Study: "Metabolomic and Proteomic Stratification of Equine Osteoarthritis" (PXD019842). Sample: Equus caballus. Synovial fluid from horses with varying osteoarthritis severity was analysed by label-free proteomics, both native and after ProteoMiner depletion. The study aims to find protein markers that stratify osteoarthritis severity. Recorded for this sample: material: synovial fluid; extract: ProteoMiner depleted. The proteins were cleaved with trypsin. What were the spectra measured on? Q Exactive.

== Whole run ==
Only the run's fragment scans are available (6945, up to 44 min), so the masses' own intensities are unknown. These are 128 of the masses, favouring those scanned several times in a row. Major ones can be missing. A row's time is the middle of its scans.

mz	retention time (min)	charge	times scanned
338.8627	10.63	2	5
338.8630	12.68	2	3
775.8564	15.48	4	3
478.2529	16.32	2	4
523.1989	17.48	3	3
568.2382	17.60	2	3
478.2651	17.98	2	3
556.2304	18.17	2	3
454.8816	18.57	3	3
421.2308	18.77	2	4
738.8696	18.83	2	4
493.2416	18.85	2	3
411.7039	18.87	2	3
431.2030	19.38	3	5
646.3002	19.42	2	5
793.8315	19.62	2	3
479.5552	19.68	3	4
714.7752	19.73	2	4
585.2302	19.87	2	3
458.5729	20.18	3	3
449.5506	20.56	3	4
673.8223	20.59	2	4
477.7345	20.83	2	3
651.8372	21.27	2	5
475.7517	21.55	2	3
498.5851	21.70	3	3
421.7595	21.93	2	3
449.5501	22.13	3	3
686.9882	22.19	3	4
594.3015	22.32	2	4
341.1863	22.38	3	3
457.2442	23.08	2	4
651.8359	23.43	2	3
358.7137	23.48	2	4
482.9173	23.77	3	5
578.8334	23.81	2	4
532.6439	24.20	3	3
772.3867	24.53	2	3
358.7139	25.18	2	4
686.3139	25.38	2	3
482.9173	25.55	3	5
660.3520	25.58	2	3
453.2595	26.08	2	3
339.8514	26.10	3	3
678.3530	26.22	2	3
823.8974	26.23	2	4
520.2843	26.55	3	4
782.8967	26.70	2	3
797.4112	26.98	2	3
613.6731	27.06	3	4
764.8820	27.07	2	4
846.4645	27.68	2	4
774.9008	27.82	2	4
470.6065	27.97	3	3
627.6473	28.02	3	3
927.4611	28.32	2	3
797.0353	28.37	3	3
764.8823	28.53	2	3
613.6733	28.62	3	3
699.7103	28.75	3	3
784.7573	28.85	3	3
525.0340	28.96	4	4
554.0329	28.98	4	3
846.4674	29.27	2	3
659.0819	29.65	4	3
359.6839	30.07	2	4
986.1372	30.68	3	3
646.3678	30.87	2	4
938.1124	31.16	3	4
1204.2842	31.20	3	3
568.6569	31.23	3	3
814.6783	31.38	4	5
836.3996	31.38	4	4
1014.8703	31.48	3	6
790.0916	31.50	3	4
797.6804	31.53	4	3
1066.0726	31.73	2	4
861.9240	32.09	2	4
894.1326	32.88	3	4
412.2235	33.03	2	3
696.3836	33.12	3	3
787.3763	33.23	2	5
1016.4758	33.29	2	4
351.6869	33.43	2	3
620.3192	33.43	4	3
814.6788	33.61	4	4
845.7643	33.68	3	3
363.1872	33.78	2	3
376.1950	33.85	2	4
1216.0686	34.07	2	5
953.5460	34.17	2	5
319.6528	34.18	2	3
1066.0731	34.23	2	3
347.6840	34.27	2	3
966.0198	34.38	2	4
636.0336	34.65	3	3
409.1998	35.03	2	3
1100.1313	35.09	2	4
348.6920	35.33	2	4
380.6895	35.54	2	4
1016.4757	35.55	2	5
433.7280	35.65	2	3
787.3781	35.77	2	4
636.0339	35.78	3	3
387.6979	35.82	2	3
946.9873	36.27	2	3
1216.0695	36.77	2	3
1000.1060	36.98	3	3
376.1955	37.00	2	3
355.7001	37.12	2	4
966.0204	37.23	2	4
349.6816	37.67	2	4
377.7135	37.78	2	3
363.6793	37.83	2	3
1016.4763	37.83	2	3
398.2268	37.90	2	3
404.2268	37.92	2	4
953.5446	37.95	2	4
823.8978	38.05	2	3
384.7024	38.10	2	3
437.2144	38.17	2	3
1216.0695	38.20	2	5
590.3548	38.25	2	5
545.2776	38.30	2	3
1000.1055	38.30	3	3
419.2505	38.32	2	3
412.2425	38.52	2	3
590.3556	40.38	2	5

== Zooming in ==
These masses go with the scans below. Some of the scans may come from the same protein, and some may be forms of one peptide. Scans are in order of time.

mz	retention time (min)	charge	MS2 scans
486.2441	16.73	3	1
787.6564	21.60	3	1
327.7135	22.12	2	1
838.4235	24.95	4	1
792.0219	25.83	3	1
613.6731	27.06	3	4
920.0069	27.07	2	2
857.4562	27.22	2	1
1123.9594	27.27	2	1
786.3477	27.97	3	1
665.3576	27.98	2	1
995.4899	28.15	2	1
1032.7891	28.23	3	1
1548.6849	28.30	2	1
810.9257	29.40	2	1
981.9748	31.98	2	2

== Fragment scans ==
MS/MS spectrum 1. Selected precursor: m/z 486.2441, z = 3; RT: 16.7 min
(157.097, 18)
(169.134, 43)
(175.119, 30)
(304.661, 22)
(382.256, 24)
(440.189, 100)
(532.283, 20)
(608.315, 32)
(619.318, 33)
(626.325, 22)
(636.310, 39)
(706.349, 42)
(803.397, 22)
Matches:
#1 EDGRPVPSSTQQR, 90%
From: Basement membrane-specific heparan sulfate proteoglycan core protein (HSPG2, F7DMY7)
What each peak is: 175.119 (y1) | 440.189 (b4-H2O) | 532.283 (y4) | 619.318 (y5) | 636.310 (b6-H2O) | 706.349 (y6) | 803.397 (y7)

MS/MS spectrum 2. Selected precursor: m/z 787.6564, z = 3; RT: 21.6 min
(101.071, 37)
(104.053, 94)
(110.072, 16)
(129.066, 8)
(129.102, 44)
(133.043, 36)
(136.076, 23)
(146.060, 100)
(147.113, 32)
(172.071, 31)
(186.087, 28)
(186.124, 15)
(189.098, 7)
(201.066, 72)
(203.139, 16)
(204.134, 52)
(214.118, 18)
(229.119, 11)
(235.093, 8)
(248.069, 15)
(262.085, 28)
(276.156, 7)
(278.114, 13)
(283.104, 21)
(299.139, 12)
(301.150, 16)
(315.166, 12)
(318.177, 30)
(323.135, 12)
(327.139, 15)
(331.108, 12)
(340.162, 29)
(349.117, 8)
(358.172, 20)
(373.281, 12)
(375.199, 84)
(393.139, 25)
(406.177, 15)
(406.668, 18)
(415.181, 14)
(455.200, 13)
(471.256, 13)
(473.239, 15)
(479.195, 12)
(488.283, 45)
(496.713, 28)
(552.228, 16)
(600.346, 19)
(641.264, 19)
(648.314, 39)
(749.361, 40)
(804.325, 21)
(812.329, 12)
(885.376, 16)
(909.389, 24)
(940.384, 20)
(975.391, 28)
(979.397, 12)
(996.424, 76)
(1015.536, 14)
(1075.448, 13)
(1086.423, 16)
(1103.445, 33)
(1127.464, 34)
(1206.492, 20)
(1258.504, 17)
Matches:
#1 WDRQGENGQM(ox)M(ox)SC(cam)TC(cam)LGNGK, 65%
#2 W(ox)DRQGENGQM(ox)MSC(cam)TC(cam)LGNGK, 20%
Same sequence; the site is what is uncertain.
From: Fibronectin (FN1, Q28377)
What each peak is (top candidate): 101.071 (imm(Q)) | 104.053 (imm(M)) | 129.102 (y1-H2O) | 133.043 (imm(C(cam))) | 147.113 (y1) | 186.124 (y2-H2O) | 204.134 (y2) | 301.150 (y3-NH3) | 318.177 (y3) | 331.108 (int SC(cam)T-H2O) | 349.117 (int SC(cam)T) | 358.172 (y4-NH3) | 375.199 (y4) | 455.200 (y8²⁺) | 471.256 (y5-NH3) | 488.283 (y5) | 648.314 (y6) | 749.361 (y7) | 909.389 (y8) | 979.397 (y9-NH3) | 996.424 (y9)

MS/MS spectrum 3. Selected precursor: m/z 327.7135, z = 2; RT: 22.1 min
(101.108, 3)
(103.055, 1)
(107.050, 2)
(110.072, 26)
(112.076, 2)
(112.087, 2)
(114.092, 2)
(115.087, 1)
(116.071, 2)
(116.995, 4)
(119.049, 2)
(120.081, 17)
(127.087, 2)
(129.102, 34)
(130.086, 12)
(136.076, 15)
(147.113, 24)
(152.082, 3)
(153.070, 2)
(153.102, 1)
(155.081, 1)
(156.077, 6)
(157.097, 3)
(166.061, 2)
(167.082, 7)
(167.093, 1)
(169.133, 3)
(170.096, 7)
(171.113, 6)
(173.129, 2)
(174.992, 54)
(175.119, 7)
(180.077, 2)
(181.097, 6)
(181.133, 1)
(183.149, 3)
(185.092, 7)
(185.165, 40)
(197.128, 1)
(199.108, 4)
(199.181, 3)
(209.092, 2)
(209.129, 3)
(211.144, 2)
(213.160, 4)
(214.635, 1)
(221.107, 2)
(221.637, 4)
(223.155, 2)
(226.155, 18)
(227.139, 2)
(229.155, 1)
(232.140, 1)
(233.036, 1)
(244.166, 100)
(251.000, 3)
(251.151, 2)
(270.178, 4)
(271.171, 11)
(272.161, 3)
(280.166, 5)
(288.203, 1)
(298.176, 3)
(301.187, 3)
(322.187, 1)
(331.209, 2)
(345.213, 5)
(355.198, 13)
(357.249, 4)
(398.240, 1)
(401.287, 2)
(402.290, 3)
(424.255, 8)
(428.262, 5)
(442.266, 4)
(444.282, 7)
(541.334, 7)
Matches:
#1 LPVGGVL, 90%
From: Ral transcription factor IIIC subunit 3 (GTF3C3, A0A3Q2LQA5)
What each peak is: 114.092 (y1-H2O) | 183.149 (a2) | 211.144 (b2) | 213.160 (y2-H2O) | 345.213 (y4) | 424.255 (b5) | 444.282 (y5) | 541.334 (y6)

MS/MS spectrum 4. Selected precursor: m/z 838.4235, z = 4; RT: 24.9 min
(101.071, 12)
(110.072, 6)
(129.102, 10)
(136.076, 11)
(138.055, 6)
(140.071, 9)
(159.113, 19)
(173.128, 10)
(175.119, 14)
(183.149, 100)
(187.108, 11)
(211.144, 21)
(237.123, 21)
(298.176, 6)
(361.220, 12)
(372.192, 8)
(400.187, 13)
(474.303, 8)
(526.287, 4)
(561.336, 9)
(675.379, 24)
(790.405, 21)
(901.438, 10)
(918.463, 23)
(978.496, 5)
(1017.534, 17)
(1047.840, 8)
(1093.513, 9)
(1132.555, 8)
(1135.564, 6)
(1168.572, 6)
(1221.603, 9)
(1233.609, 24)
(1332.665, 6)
Matches:
#1 PISIDYRTEIDKPSQM(ox)QVTDVQDNSISVR, 55%
#2 PISIDYRTEIDKP(ox)SQMQVTDVQDNSISVR, 40%
Same sequence; the site is what is uncertain.
From: Fibronectin (FN1, Q28377)
What each peak is (top candidate): 101.071 (imm(Q)) | 136.076 (imm(Y)) | 159.113 (int SV-CO) | 175.119 (y1) | 183.149 (a2) | 187.108 (int SV) | 211.144 (b2) | 298.176 (b3) | 361.220 (y3) | 474.303 (y4) | 526.287 (b5) | 561.336 (y5) | 675.379 (y6) | 790.405 (y7) | 901.438 (y8-NH3) | 918.463 (y8) | 1017.534 (y9) | 1132.555 (y10) | 1233.609 (y11) | 1332.665 (y12)

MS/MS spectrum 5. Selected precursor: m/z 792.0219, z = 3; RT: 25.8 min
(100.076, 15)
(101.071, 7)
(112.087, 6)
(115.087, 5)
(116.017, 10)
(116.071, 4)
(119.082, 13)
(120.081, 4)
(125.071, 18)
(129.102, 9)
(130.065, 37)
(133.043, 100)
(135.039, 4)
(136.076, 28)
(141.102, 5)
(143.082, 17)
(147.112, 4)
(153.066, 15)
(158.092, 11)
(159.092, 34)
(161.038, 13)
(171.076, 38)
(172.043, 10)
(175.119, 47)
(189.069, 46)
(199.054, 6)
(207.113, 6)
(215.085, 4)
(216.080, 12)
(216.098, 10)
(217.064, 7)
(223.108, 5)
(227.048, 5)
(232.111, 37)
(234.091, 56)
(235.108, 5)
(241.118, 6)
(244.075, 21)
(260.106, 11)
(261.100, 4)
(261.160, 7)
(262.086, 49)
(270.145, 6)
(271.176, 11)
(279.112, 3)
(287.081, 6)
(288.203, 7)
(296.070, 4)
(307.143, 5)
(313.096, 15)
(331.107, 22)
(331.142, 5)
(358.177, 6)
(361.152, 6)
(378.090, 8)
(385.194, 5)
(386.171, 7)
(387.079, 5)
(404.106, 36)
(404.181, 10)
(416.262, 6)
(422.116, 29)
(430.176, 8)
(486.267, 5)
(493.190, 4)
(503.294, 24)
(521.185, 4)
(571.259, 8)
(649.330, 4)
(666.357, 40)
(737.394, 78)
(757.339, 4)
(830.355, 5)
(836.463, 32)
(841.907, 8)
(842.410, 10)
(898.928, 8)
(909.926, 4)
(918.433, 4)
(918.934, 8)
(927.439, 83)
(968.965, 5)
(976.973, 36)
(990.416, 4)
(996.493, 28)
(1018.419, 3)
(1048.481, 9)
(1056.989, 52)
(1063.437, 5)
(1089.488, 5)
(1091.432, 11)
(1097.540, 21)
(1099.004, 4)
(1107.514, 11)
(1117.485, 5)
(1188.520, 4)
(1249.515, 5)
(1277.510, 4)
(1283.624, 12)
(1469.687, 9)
Matches:
#1 C(cam)TC(cam)VGNGRGEWTC(cam)VAYSQLR, 99%
From: Fibronectin (FN1, Q28377)
What each peak is: 101.071 (imm(Q)) | 112.087 (imm(R-NH3)) | 133.043 (a1) | 136.076 (imm(Y)) | 158.092 (y1-NH3) | 159.092 (imm(W)) | 175.119 (y1) | 207.113 (int AY-CO) | 216.098 (int SQ) | 232.111 (int C(cam)V-CO) | 234.091 (a2) | 235.108 (int AY) | 244.075 (b2-H2O) | 260.106 (int C(cam)V) | 262.086 (b2) | 271.176 (y2-NH3) | 288.203 (y2) | 331.142 (int C(cam)VA) | 361.152 (int TC(cam)V) | 385.194 (int GNGR) | 404.106 (b3-H2O) | 416.262 (y3) | 422.116 (b3) | 486.267 (y4-NH3) | 493.190 (a4) | 503.294 (y4) | 521.185 (b4) | 649.330 (y5-NH3) | 666.357 (y5) | 737.394 (y6) | 836.463 (y7) | 841.907 (y14²⁺) | 842.410 (y14²⁺ isotope) | 898.928 (y15²⁺) | 918.433 (y16-H2O²⁺) | 918.934 (y16-NH3²⁺) | 927.439 (y16²⁺) | 976.973 (y17²⁺) | 996.493 (y8) | 1048.481 (y18-NH3²⁺) | 1056.989 (y18²⁺) | 1063.437 (a10) | 1091.432 (b10) | 1097.540 (y9) | 1099.004 (y19-NH3²⁺) | 1107.514 (y19²⁺) | 1249.515 (a11) | 1277.510 (b11) | 1283.624 (y10) | 1469.687 (y12)

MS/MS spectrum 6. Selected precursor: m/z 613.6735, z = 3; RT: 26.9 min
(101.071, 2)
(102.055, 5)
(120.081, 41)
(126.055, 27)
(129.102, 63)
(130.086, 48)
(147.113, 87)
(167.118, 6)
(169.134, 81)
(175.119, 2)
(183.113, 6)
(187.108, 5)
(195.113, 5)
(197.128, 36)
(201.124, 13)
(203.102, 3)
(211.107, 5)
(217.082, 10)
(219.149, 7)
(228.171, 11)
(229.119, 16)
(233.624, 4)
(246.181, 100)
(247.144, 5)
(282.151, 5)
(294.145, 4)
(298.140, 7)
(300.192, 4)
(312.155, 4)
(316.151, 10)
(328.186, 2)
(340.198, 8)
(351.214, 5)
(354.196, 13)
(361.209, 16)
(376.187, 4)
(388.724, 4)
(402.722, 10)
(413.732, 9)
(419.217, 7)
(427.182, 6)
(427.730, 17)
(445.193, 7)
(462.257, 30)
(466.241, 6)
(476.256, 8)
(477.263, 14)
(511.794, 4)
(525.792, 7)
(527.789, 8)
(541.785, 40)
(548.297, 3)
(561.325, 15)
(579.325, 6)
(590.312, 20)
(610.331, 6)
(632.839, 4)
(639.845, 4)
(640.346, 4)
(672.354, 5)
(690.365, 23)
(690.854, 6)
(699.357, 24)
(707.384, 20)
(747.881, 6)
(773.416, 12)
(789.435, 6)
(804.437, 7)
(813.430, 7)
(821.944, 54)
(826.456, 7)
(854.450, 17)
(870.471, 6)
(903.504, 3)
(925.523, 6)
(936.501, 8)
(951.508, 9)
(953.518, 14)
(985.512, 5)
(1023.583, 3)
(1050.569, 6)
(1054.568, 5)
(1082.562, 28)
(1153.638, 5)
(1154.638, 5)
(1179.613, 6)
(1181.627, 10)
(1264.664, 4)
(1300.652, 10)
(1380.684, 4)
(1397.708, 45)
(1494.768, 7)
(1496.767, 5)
Matches:
#1 VPPPRDLQFVEVTDVK, 99%
From: Fibronectin (FN1, Q28377)
What each peak is: 101.071 (imm(Q)) | 102.055 (imm(E)) | 120.081 (imm(F)) | 129.102 (y1-H2O) | 130.086 (y1-NH3) | 147.113 (y1) | 167.118 (int PP-CO) | 169.134 (a2) | 183.113 (int VT-H2O) | 195.113 (int PP) | 197.128 (b2) | 201.124 (int VT) | 217.082 (int TD) | 219.149 (int FV-CO) | 228.171 (y2-H2O) | 229.119 (int DL) | 246.181 (y2) | 247.144 (int FV) | 298.140 (int VTD-H2O) | 316.151 (int VTD) | 328.186 (int VEV) | 351.214 (int PPR) | 361.209 (y3) | 376.187 (int FVE) | 445.193 (int EVTD) | 462.257 (y4) | 466.241 (int PPRD) | 525.792 (b9²⁺) | 548.297 (y14³⁺) | 561.325 (y5) | 579.325 (int PPRDL) | 610.331 (int PRDLQ) | 639.845 (b11²⁺) | 640.346 (b11²⁺ isotope) | 672.354 (y6-H2O) | 690.365 (y6) | 707.384 (int PPRDLQ) | 773.416 (y13²⁺) | 789.435 (y7) | 813.430 (y14-NH3²⁺) | 821.944 (y14²⁺) | 870.471 (y15²⁺) | 903.504 (b8) | 936.501 (y8) | 1050.569 (b9)

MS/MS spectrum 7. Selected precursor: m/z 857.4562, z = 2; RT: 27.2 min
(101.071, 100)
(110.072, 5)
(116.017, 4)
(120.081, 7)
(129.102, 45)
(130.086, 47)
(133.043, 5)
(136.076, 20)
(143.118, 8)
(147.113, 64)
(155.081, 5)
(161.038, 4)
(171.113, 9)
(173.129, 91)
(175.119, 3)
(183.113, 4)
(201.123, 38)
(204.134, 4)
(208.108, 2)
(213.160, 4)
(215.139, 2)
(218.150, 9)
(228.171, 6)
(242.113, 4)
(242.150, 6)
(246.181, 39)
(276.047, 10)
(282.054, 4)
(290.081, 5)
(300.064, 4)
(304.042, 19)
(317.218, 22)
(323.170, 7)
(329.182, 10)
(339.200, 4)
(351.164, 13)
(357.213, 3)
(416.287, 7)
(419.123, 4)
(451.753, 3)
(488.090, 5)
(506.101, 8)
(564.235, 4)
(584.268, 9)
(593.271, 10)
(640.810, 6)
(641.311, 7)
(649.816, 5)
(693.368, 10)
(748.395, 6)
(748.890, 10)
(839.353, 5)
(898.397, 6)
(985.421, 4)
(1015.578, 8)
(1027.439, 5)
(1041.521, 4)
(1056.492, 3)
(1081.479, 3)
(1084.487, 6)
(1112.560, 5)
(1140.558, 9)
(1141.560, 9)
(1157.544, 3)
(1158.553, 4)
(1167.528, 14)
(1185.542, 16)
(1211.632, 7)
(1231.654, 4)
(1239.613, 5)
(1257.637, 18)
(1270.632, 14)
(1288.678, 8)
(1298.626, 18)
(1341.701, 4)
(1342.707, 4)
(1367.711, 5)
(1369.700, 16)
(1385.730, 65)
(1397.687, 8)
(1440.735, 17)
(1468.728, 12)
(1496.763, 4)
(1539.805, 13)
Matches:
#1 SLQPGSEYTVTLVAVK with a sodium ion in place of a proton (+21.982 Da); the site is not settled, 90%
From: Fibronectin (FN1, Q28377)
What each peak is: 101.071 (imm(Q)) | 129.102 (y1-H2O) | 130.086 (y1-NH3) | 136.076 (imm(Y)) | 143.118 (int VA-CO) | 147.113 (y1) | 155.081 (int PG) | 171.113 (int VA) | 173.129 (a2) | 183.113 (b2-H2O) | 201.123 (b2) | 213.160 (int LV) | 215.139 (int TL) | 228.171 (y2-H2O) | 242.113 (int PGS) | 242.150 (int LQ) | 246.181 (y2) | 317.218 (y3) | 329.182 (b3) | 339.200 (int LQP) | 416.287 (y4) | 693.368 (y13²⁺) | 748.395 (y14-H2O²⁺) | 748.890 (y14-NH3²⁺) | 985.421 (b9) | 1056.492 (a10) | 1084.487 (b10) | 1157.544 (a11) | 1158.553 (a11 isotope) | 1167.528 (b11-H2O) | 1185.542 (b11) | 1231.654 (y11) | 1270.632 (a12) | 1288.678 (y12) | 1298.626 (b12) | 1367.711 (y13-H2O) | 1369.700 (a13) | 1385.730 (y13) | 1397.687 (b13) | 1440.735 (a14) | 1468.728 (b14) | 1496.763 (y14-NH3)

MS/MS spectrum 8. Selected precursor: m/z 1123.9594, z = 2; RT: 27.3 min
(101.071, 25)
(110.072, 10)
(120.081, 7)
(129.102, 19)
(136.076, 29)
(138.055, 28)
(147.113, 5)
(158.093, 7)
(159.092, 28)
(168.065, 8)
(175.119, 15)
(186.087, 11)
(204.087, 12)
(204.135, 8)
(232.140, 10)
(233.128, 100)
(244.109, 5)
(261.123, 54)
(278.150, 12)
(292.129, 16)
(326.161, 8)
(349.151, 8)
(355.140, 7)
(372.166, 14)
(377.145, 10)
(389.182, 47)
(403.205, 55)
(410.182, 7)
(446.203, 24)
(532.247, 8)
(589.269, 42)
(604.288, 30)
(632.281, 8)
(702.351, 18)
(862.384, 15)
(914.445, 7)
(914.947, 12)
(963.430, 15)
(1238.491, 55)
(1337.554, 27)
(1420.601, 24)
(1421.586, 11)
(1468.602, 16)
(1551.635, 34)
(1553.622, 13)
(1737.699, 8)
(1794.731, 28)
Matches:
#1 PYQGWM(ox)MVDC(cam)TC(cam)LGEGNGR, 95%
#2 PYQGWMM(ox)VDC(cam)TC(cam)LGEGNGR, 5%
Same sequence; the site is what is uncertain.
From: Fibronectin (FN1, Q28377)
What each peak is (top candidate): 101.071 (imm(Q)) | 136.076 (imm(Y)) | 158.093 (y1-NH3) | 159.092 (imm(W)) | 175.119 (y1) | 186.087 (int QG) | 232.140 (y2) | 233.128 (a2) | 244.109 (int GW) | 261.123 (b2) | 292.129 (int YQ) | 349.151 (int YQG) | 372.166 (int QGW) | 389.182 (b3) | 403.205 (y4) | 446.203 (b4) | 532.247 (y5) | 589.269 (y6) | 604.288 (a5) | 632.281 (b5) | 702.351 (y7) | 862.384 (y8) | 963.430 (y9) | 1238.491 (y11) | 1337.554 (y12) | 1468.602 (y13) | 1551.635 (y14-CH4SO) | 1794.731 (y16-CH4SO)

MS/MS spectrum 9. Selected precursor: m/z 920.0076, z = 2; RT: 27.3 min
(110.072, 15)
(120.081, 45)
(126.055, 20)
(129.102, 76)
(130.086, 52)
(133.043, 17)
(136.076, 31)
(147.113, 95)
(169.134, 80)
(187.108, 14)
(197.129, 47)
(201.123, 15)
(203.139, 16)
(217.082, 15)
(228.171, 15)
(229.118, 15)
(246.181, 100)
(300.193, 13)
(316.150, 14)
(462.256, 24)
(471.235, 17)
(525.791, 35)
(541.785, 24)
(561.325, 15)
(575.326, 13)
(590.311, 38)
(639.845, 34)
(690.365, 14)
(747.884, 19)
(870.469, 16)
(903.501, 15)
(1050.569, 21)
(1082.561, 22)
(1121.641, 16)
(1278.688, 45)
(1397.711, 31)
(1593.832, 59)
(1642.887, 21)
Same neutral mass as scan 6, at another charge and at about the same time. Shared peaks include that scan's b9²⁺, b11²⁺, y1, y2, y4, y5, y6 and y15²⁺.
Matches:
#1 VPPPRDLQFVEVTDVK, 99%
From: Fibronectin (FN1, Q28377)
What each peak is: 120.081 (imm(F)) | 129.102 (y1-H2O) | 130.086 (y1-NH3) | 147.113 (y1) | 169.134 (a2) | 197.129 (b2) | 201.123 (int VT) | 217.082 (int TD) | 228.171 (y2-H2O) | 229.118 (int DL) | 246.181 (y2) | 316.150 (int VTD) | 462.256 (y4) | 525.791 (b9²⁺) | 561.325 (y5) | 575.326 (b10²⁺) | 639.845 (b11²⁺) | 690.365 (y6) | 870.469 (y15²⁺) | 903.501 (b8) | 1050.569 (b9) | 1278.688 (b11) | 1593.832 (b14) | 1642.887 (y14)

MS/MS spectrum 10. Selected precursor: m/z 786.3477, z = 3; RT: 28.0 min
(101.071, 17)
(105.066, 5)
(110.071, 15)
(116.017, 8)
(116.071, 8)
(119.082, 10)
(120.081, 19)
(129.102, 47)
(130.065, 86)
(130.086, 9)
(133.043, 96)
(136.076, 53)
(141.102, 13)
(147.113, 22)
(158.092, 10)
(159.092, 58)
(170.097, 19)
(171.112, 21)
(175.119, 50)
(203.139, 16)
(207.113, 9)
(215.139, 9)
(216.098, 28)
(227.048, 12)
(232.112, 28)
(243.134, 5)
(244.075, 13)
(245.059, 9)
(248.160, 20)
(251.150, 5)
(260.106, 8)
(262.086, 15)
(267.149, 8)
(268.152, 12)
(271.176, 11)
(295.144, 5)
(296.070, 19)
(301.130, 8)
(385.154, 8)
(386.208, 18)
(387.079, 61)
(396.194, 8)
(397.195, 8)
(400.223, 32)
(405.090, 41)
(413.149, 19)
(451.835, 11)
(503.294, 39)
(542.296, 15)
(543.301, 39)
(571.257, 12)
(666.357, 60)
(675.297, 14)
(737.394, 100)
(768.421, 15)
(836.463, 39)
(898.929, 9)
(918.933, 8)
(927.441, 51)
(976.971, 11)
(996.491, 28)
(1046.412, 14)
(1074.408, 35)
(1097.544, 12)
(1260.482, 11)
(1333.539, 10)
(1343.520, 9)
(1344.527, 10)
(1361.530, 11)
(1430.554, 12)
Matches: no peptide assigned

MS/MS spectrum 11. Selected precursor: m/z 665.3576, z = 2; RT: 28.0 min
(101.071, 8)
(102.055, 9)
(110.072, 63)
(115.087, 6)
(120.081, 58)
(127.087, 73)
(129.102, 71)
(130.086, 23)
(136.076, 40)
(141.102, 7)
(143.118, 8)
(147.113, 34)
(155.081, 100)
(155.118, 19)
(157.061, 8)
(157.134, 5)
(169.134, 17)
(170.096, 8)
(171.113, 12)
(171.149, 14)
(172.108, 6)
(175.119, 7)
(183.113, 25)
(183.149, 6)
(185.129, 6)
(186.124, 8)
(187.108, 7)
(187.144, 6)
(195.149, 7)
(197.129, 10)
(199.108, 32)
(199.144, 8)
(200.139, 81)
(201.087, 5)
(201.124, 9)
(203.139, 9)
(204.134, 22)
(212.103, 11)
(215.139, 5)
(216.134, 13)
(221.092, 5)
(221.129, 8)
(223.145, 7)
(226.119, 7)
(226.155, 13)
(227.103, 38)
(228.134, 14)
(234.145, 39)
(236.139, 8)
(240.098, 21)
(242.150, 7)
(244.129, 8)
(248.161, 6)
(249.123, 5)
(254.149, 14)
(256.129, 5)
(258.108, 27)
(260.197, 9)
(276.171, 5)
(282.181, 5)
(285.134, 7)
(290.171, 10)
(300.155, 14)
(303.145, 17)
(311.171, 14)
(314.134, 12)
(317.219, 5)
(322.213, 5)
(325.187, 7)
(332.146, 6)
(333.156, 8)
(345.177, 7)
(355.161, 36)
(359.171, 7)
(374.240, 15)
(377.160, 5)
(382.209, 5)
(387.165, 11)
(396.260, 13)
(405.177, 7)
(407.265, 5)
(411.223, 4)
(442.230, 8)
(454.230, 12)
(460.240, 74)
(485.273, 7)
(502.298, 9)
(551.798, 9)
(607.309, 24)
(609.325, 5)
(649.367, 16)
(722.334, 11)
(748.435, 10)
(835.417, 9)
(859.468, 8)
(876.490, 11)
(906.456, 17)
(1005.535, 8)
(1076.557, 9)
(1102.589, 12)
Matches:
#1 GPVGLAIDFPESK, 99%
From: Prolow-density lipoprotein receptor-related protein 1 (LRP1, F6PMY4)
What each peak is: 102.055 (imm(E)) | 120.081 (imm(F)) | 127.087 (a2) | 129.102 (y1-H2O) | 130.086 (y1-NH3) | 147.113 (y1) | 155.081 (b2) | 216.134 (y2-H2O) | 226.155 (a3) | 234.145 (y2) | 236.139 (b3-H2O) | 242.150 (int GLA) | 254.149 (b3) | 300.155 (int AID) | 311.171 (b4) | 314.134 (int PES) | 345.177 (y3-H2O) | 442.230 (y4-H2O) | 460.240 (y4) | 607.309 (y5) | 722.334 (y6) | 835.417 (y7) | 906.456 (y8) | 1076.557 (y10)

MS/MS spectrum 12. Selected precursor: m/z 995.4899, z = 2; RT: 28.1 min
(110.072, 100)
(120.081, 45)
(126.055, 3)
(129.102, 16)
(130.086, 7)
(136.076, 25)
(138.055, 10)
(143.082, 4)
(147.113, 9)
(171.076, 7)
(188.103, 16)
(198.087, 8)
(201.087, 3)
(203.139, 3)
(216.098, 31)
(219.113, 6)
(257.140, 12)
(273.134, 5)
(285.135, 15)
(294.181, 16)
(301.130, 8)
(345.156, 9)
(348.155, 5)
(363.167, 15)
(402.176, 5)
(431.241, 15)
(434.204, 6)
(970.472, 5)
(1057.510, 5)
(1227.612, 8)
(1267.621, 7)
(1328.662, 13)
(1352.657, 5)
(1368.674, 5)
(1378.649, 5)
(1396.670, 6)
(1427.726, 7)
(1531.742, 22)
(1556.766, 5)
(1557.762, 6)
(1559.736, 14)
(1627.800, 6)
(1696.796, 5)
Matches: no reliable match

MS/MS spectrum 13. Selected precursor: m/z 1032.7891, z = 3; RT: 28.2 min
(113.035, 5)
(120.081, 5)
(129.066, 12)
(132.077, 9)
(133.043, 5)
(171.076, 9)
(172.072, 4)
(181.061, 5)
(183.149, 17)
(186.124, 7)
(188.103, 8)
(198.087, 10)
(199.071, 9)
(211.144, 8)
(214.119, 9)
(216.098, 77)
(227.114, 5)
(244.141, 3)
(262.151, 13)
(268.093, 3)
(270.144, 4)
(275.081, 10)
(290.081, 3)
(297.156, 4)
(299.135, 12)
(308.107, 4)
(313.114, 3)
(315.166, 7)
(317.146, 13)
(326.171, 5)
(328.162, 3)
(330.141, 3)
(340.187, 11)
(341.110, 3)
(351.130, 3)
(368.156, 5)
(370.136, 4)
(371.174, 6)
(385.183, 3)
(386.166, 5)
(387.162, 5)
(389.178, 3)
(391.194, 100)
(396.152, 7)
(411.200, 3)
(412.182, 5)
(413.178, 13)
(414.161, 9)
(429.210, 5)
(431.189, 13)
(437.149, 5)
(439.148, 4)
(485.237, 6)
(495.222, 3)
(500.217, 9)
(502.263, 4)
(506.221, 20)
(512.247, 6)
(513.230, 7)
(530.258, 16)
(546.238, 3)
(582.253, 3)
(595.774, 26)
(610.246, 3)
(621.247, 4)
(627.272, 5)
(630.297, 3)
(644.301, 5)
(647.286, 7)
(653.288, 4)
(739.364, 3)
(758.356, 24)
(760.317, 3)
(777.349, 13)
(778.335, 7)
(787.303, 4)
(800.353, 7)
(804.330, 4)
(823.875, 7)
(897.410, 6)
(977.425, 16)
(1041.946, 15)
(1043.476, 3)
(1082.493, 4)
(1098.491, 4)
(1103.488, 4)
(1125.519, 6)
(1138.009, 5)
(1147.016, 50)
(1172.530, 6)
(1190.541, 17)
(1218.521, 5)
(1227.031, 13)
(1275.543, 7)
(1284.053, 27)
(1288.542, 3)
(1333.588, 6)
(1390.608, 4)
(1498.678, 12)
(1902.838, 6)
Matches:
#1 TNTNVNC(cam)PIEC(cam)FMPLDVQADRDDSRE, 99%
From: Fibronectin (FN1, Q28377)
What each peak is: 120.081 (imm(F)) | 133.043 (imm(C(cam))) | 183.149 (int PI-CO) | 186.124 (int NV-CO) | 188.103 (a2) | 198.087 (b2-H2O) | 199.071 (b2-NH3) | 211.144 (int PI) | 214.119 (int NV) | 216.098 (b2) | 244.141 (int SR) | 275.081 (int NC(cam)) | 290.081 (int EC(cam)) | 297.156 (int TNV-H2O) | 299.135 (b3-H2O) | 308.107 (int C(cam)F) | 315.166 (int TNV) | 317.146 (b3) | 326.171 (int PLD) | 328.162 (int NVN) | 330.141 (int NTN) | 340.187 (int PIE) | 371.174 (int C(cam)PI) | 387.162 (int DRD) | 389.178 (y6²⁺) | 391.194 (y3) | 413.178 (b4-H2O) | 414.161 (b4-NH3) | 429.210 (int NTNV) | 431.189 (b4) | 437.149 (int EC(cam)F) | 439.148 (int C(cam)FM) | 500.217 (int C(cam)PIE) | 502.263 (a5) | 506.221 (y4) | 512.247 (b5-H2O) | 513.230 (b5-NH3) | 530.258 (b5) | 546.238 (y9²⁺) | 595.774 (y10²⁺) | 621.247 (y5) | 627.272 (b6-NH3) | 644.301 (b6) | 647.286 (int PIEC(cam)F) | 653.288 (y11²⁺) | 758.356 (y13²⁺) | 760.317 (y6-NH3) | 777.349 (y6) | 787.303 (b7-NH3) | 804.330 (b7) | 823.875 (y14²⁺) | 897.410 (y15²⁺) | 977.425 (y16²⁺) | 1041.946 (y17²⁺) | 1098.491 (y18²⁺) | 1138.009 (y19-H2O²⁺) | 1147.016 (y19²⁺) | 1172.530 (y10-H2O) | 1190.541 (y10) | 1218.521 (y20-NH3²⁺) | 1227.031 (y20²⁺) | 1275.543 (y21-NH3²⁺) | 1284.053 (y21²⁺) | 1288.542 (y11-NH3) | 1333.588 (y22²⁺) | 1390.608 (y23²⁺) | 1498.678 (y13-NH3)

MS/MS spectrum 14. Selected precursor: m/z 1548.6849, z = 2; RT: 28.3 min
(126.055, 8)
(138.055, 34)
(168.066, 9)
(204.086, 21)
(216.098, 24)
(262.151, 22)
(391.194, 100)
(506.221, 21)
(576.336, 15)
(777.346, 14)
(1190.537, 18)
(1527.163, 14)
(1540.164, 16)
Same neutral mass as scan 13, at another charge and at about the same time. Shared peaks include scan 13's b2, y3, y4, y6 and y10.
Matches:
#1 TNTNVNC(cam)PIEC(cam)FMPLDVQADRDDSRE, 60%
From: Fibronectin (FN1, Q28377), if the peptide is right
What each peak is: 216.098 (b2) | 391.194 (y3) | 506.221 (y4) | 777.346 (y6) | 1190.537 (y10) | 1540.164 (prec-NH3²⁺)

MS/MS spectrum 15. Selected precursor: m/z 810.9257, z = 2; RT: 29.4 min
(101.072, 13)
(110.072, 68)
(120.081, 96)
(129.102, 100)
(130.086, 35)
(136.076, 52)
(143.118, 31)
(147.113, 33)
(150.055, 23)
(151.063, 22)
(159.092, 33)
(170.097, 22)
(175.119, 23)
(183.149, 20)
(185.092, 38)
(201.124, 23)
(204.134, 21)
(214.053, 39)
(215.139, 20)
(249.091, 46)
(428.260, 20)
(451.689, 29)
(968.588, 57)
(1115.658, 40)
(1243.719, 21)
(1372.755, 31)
Matches:
#1 TM(ox)EQFSINLIVGPR, 90%
From: Inter-alpha-trypsin inhibitor heavy chain H1 (ITIH1, A0A9L0S1S1)
What each peak is: 101.072 (imm(Q)) | 120.081 (imm(F)) | 175.119 (y1) | 185.092 (b2-CH4SO) | 249.091 (b2) | 428.260 (y4) | 968.588 (y9) | 1115.658 (y10) | 1243.719 (y11) | 1372.755 (y12)

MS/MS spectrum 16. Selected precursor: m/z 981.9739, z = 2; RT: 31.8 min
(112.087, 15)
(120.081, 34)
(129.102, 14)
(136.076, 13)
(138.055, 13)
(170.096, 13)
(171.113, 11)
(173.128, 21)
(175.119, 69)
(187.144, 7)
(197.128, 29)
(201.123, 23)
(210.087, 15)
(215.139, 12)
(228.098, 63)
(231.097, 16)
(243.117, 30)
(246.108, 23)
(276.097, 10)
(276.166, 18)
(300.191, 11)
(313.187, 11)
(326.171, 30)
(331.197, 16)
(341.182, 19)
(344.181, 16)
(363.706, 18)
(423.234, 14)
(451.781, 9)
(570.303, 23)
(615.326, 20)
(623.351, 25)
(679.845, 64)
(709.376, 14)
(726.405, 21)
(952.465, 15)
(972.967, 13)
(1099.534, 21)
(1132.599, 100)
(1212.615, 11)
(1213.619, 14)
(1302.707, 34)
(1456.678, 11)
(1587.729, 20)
Matches:
#1 ASSIMDELFQDRFFTR, 99%
From: Clusterin (CLU, Q29482)
What each peak is: 112.087 (imm(R-NH3)) | 120.081 (imm(F)) | 173.128 (int SI-CO) | 175.119 (y1) | 201.123 (int SI) | 228.098 (b3-H2O) | 246.108 (b3) | 276.166 (y2) | 341.182 (b4-H2O) | 423.234 (y3) | 570.303 (y4) | 615.326 (y9²⁺) | 679.845 (y10²⁺) | 709.376 (y5-NH3) | 726.405 (y5) | 952.465 (y7-NH3) | 972.967 (prec-H2O²⁺) | 1099.534 (y8-NH3) | 1212.615 (y9-NH3) | 1213.619 (y9-NH3 isotope) | 1456.678 (y11-NH3) | 1587.729 (y12-NH3)

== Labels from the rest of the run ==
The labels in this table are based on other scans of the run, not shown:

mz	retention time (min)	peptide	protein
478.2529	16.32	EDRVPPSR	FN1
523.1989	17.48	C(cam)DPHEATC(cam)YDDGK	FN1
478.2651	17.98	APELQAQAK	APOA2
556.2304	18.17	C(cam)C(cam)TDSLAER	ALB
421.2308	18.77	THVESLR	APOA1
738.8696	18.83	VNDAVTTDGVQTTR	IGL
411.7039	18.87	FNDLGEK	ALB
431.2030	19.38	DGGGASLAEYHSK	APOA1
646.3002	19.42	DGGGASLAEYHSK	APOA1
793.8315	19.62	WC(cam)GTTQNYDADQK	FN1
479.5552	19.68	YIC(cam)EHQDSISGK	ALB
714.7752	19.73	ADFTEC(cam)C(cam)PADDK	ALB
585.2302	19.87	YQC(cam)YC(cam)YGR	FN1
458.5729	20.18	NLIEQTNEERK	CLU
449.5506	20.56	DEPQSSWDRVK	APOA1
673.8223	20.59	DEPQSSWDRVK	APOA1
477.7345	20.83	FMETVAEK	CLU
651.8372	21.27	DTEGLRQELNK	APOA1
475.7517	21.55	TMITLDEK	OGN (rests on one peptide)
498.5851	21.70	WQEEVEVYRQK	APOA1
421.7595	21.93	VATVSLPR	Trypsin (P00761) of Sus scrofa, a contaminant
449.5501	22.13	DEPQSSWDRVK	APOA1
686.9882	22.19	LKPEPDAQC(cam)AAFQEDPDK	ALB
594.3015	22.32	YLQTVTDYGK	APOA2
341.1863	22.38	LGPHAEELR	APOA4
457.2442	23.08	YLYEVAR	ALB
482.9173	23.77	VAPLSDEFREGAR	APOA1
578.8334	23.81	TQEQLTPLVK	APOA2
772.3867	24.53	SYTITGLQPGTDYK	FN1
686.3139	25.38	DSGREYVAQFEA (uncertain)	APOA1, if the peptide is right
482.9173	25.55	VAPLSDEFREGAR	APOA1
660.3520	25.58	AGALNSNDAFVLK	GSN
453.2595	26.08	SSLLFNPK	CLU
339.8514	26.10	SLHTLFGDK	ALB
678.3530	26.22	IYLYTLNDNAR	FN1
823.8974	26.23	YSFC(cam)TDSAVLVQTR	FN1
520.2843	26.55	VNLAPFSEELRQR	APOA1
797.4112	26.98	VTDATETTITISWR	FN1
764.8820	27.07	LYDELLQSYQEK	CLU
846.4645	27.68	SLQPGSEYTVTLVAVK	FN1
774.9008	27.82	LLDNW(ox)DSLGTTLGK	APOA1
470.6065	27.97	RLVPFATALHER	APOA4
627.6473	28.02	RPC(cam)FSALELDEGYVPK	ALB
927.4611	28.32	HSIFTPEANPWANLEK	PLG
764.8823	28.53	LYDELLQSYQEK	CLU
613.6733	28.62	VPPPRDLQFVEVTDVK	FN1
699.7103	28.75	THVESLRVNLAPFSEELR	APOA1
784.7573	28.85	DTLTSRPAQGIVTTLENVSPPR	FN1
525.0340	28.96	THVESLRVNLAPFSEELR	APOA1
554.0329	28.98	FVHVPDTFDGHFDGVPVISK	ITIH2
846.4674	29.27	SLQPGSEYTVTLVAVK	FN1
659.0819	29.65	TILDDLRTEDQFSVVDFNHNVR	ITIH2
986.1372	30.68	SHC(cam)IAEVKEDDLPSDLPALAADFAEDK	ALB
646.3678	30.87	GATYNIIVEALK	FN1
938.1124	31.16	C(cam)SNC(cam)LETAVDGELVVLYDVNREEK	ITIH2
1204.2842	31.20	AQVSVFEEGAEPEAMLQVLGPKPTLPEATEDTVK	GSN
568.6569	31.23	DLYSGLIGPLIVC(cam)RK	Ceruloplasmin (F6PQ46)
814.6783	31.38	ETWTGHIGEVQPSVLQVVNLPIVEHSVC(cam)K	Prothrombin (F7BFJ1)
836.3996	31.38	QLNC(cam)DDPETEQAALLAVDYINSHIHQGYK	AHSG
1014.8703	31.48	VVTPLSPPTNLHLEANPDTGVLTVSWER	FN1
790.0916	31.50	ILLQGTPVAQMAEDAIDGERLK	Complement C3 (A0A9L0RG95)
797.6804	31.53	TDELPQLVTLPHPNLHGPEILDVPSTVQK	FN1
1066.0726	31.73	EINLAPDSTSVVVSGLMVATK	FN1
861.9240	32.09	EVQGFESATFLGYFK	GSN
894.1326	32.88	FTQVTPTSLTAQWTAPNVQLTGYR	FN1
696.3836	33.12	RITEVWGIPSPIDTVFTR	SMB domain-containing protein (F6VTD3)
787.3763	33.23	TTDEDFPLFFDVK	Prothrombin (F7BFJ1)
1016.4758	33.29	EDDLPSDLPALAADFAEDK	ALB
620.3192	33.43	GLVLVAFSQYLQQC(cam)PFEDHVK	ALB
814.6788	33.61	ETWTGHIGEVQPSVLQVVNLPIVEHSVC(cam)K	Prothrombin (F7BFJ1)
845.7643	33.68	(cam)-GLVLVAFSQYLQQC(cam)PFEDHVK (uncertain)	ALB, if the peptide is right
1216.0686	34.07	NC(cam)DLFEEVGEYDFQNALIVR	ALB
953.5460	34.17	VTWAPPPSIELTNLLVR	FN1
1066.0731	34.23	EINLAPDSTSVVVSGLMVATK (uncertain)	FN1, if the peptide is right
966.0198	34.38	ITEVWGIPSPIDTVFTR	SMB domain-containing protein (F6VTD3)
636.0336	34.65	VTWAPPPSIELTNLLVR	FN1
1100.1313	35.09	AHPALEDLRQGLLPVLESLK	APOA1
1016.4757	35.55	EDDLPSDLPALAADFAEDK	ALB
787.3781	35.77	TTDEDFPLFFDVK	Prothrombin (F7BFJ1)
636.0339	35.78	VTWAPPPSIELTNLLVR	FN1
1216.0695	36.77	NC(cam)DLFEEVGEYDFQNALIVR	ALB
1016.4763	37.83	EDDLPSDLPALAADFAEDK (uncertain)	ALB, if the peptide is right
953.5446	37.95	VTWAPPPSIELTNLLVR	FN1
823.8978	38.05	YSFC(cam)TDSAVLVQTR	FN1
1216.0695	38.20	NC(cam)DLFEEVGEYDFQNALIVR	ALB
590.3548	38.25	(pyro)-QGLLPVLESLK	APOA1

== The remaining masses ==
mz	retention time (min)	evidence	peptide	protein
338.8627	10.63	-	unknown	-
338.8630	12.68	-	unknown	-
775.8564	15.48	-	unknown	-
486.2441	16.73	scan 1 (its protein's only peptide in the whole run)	EDGRPVPSSTQQR	HSPG2 (rests on one peptide)
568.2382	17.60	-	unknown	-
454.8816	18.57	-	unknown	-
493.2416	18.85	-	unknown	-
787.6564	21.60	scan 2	WDRQGENGQM(ox)M(ox)SC(cam)TC(cam)LGNGK (site uncertain)	FN1
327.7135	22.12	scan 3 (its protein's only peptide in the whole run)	LPVGGVL	GTF3C3 (rests on one peptide)
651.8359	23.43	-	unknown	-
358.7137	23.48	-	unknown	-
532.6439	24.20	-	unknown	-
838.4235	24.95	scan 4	PISIDYRTEIDKPSQM(ox)QVTDVQDNSISVR (site uncertain)	FN1
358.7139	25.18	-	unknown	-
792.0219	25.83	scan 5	C(cam)TC(cam)VGNGRGEWTC(cam)VAYSQLR	FN1
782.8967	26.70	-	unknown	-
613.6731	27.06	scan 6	VPPPRDLQFVEVTDVK	FN1
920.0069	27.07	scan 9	VPPPRDLQFVEVTDVK	FN1
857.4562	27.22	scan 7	SLQPGSEYTVTLVAVK, carrying a sodium ion in place of a proton (+21.982 Da) at an undetermined site	FN1
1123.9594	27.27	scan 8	PYQGWM(ox)MVDC(cam)TC(cam)LGEGNGR (site uncertain)	FN1
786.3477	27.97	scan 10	unknown	-
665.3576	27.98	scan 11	GPVGLAIDFPESK	LRP1
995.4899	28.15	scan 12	unknown	-
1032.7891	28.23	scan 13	TNTNVNC(cam)PIEC(cam)FMPLDVQADRDDSRE	FN1
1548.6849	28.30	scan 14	TNTNVNC(cam)PIEC(cam)FMPLDVQADRDDSRE (uncertain)	FN1, if the peptide is right
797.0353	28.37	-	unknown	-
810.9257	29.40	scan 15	TM(ox)EQFSINLIVGPR	ITIH1
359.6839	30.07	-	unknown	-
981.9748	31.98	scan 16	ASSIMDELFQDRFFTR	CLU
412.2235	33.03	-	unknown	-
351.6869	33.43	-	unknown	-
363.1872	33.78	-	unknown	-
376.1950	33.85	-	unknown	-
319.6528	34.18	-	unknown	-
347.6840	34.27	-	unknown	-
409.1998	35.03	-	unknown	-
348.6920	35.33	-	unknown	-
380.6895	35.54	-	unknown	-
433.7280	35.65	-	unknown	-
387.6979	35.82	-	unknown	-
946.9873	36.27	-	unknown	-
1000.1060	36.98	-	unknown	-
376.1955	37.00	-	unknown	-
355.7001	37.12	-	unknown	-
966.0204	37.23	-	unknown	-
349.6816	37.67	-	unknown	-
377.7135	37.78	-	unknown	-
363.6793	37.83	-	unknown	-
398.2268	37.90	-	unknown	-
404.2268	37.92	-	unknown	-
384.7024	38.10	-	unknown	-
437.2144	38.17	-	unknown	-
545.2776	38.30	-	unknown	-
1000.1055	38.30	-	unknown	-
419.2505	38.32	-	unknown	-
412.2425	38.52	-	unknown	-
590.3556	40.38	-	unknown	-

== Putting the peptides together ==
- Scans 2, 4, 5, 6, 7, 8, 9 and 13: 7 peptides of Fibronectin (FN1, Q28377). These scans cover residues 204-222, 496-515, 907-922, 1055-1070, 1624-1652, 2355-2374 and 2452-2477 of its 2477 residues. Scan 14 may belong here too.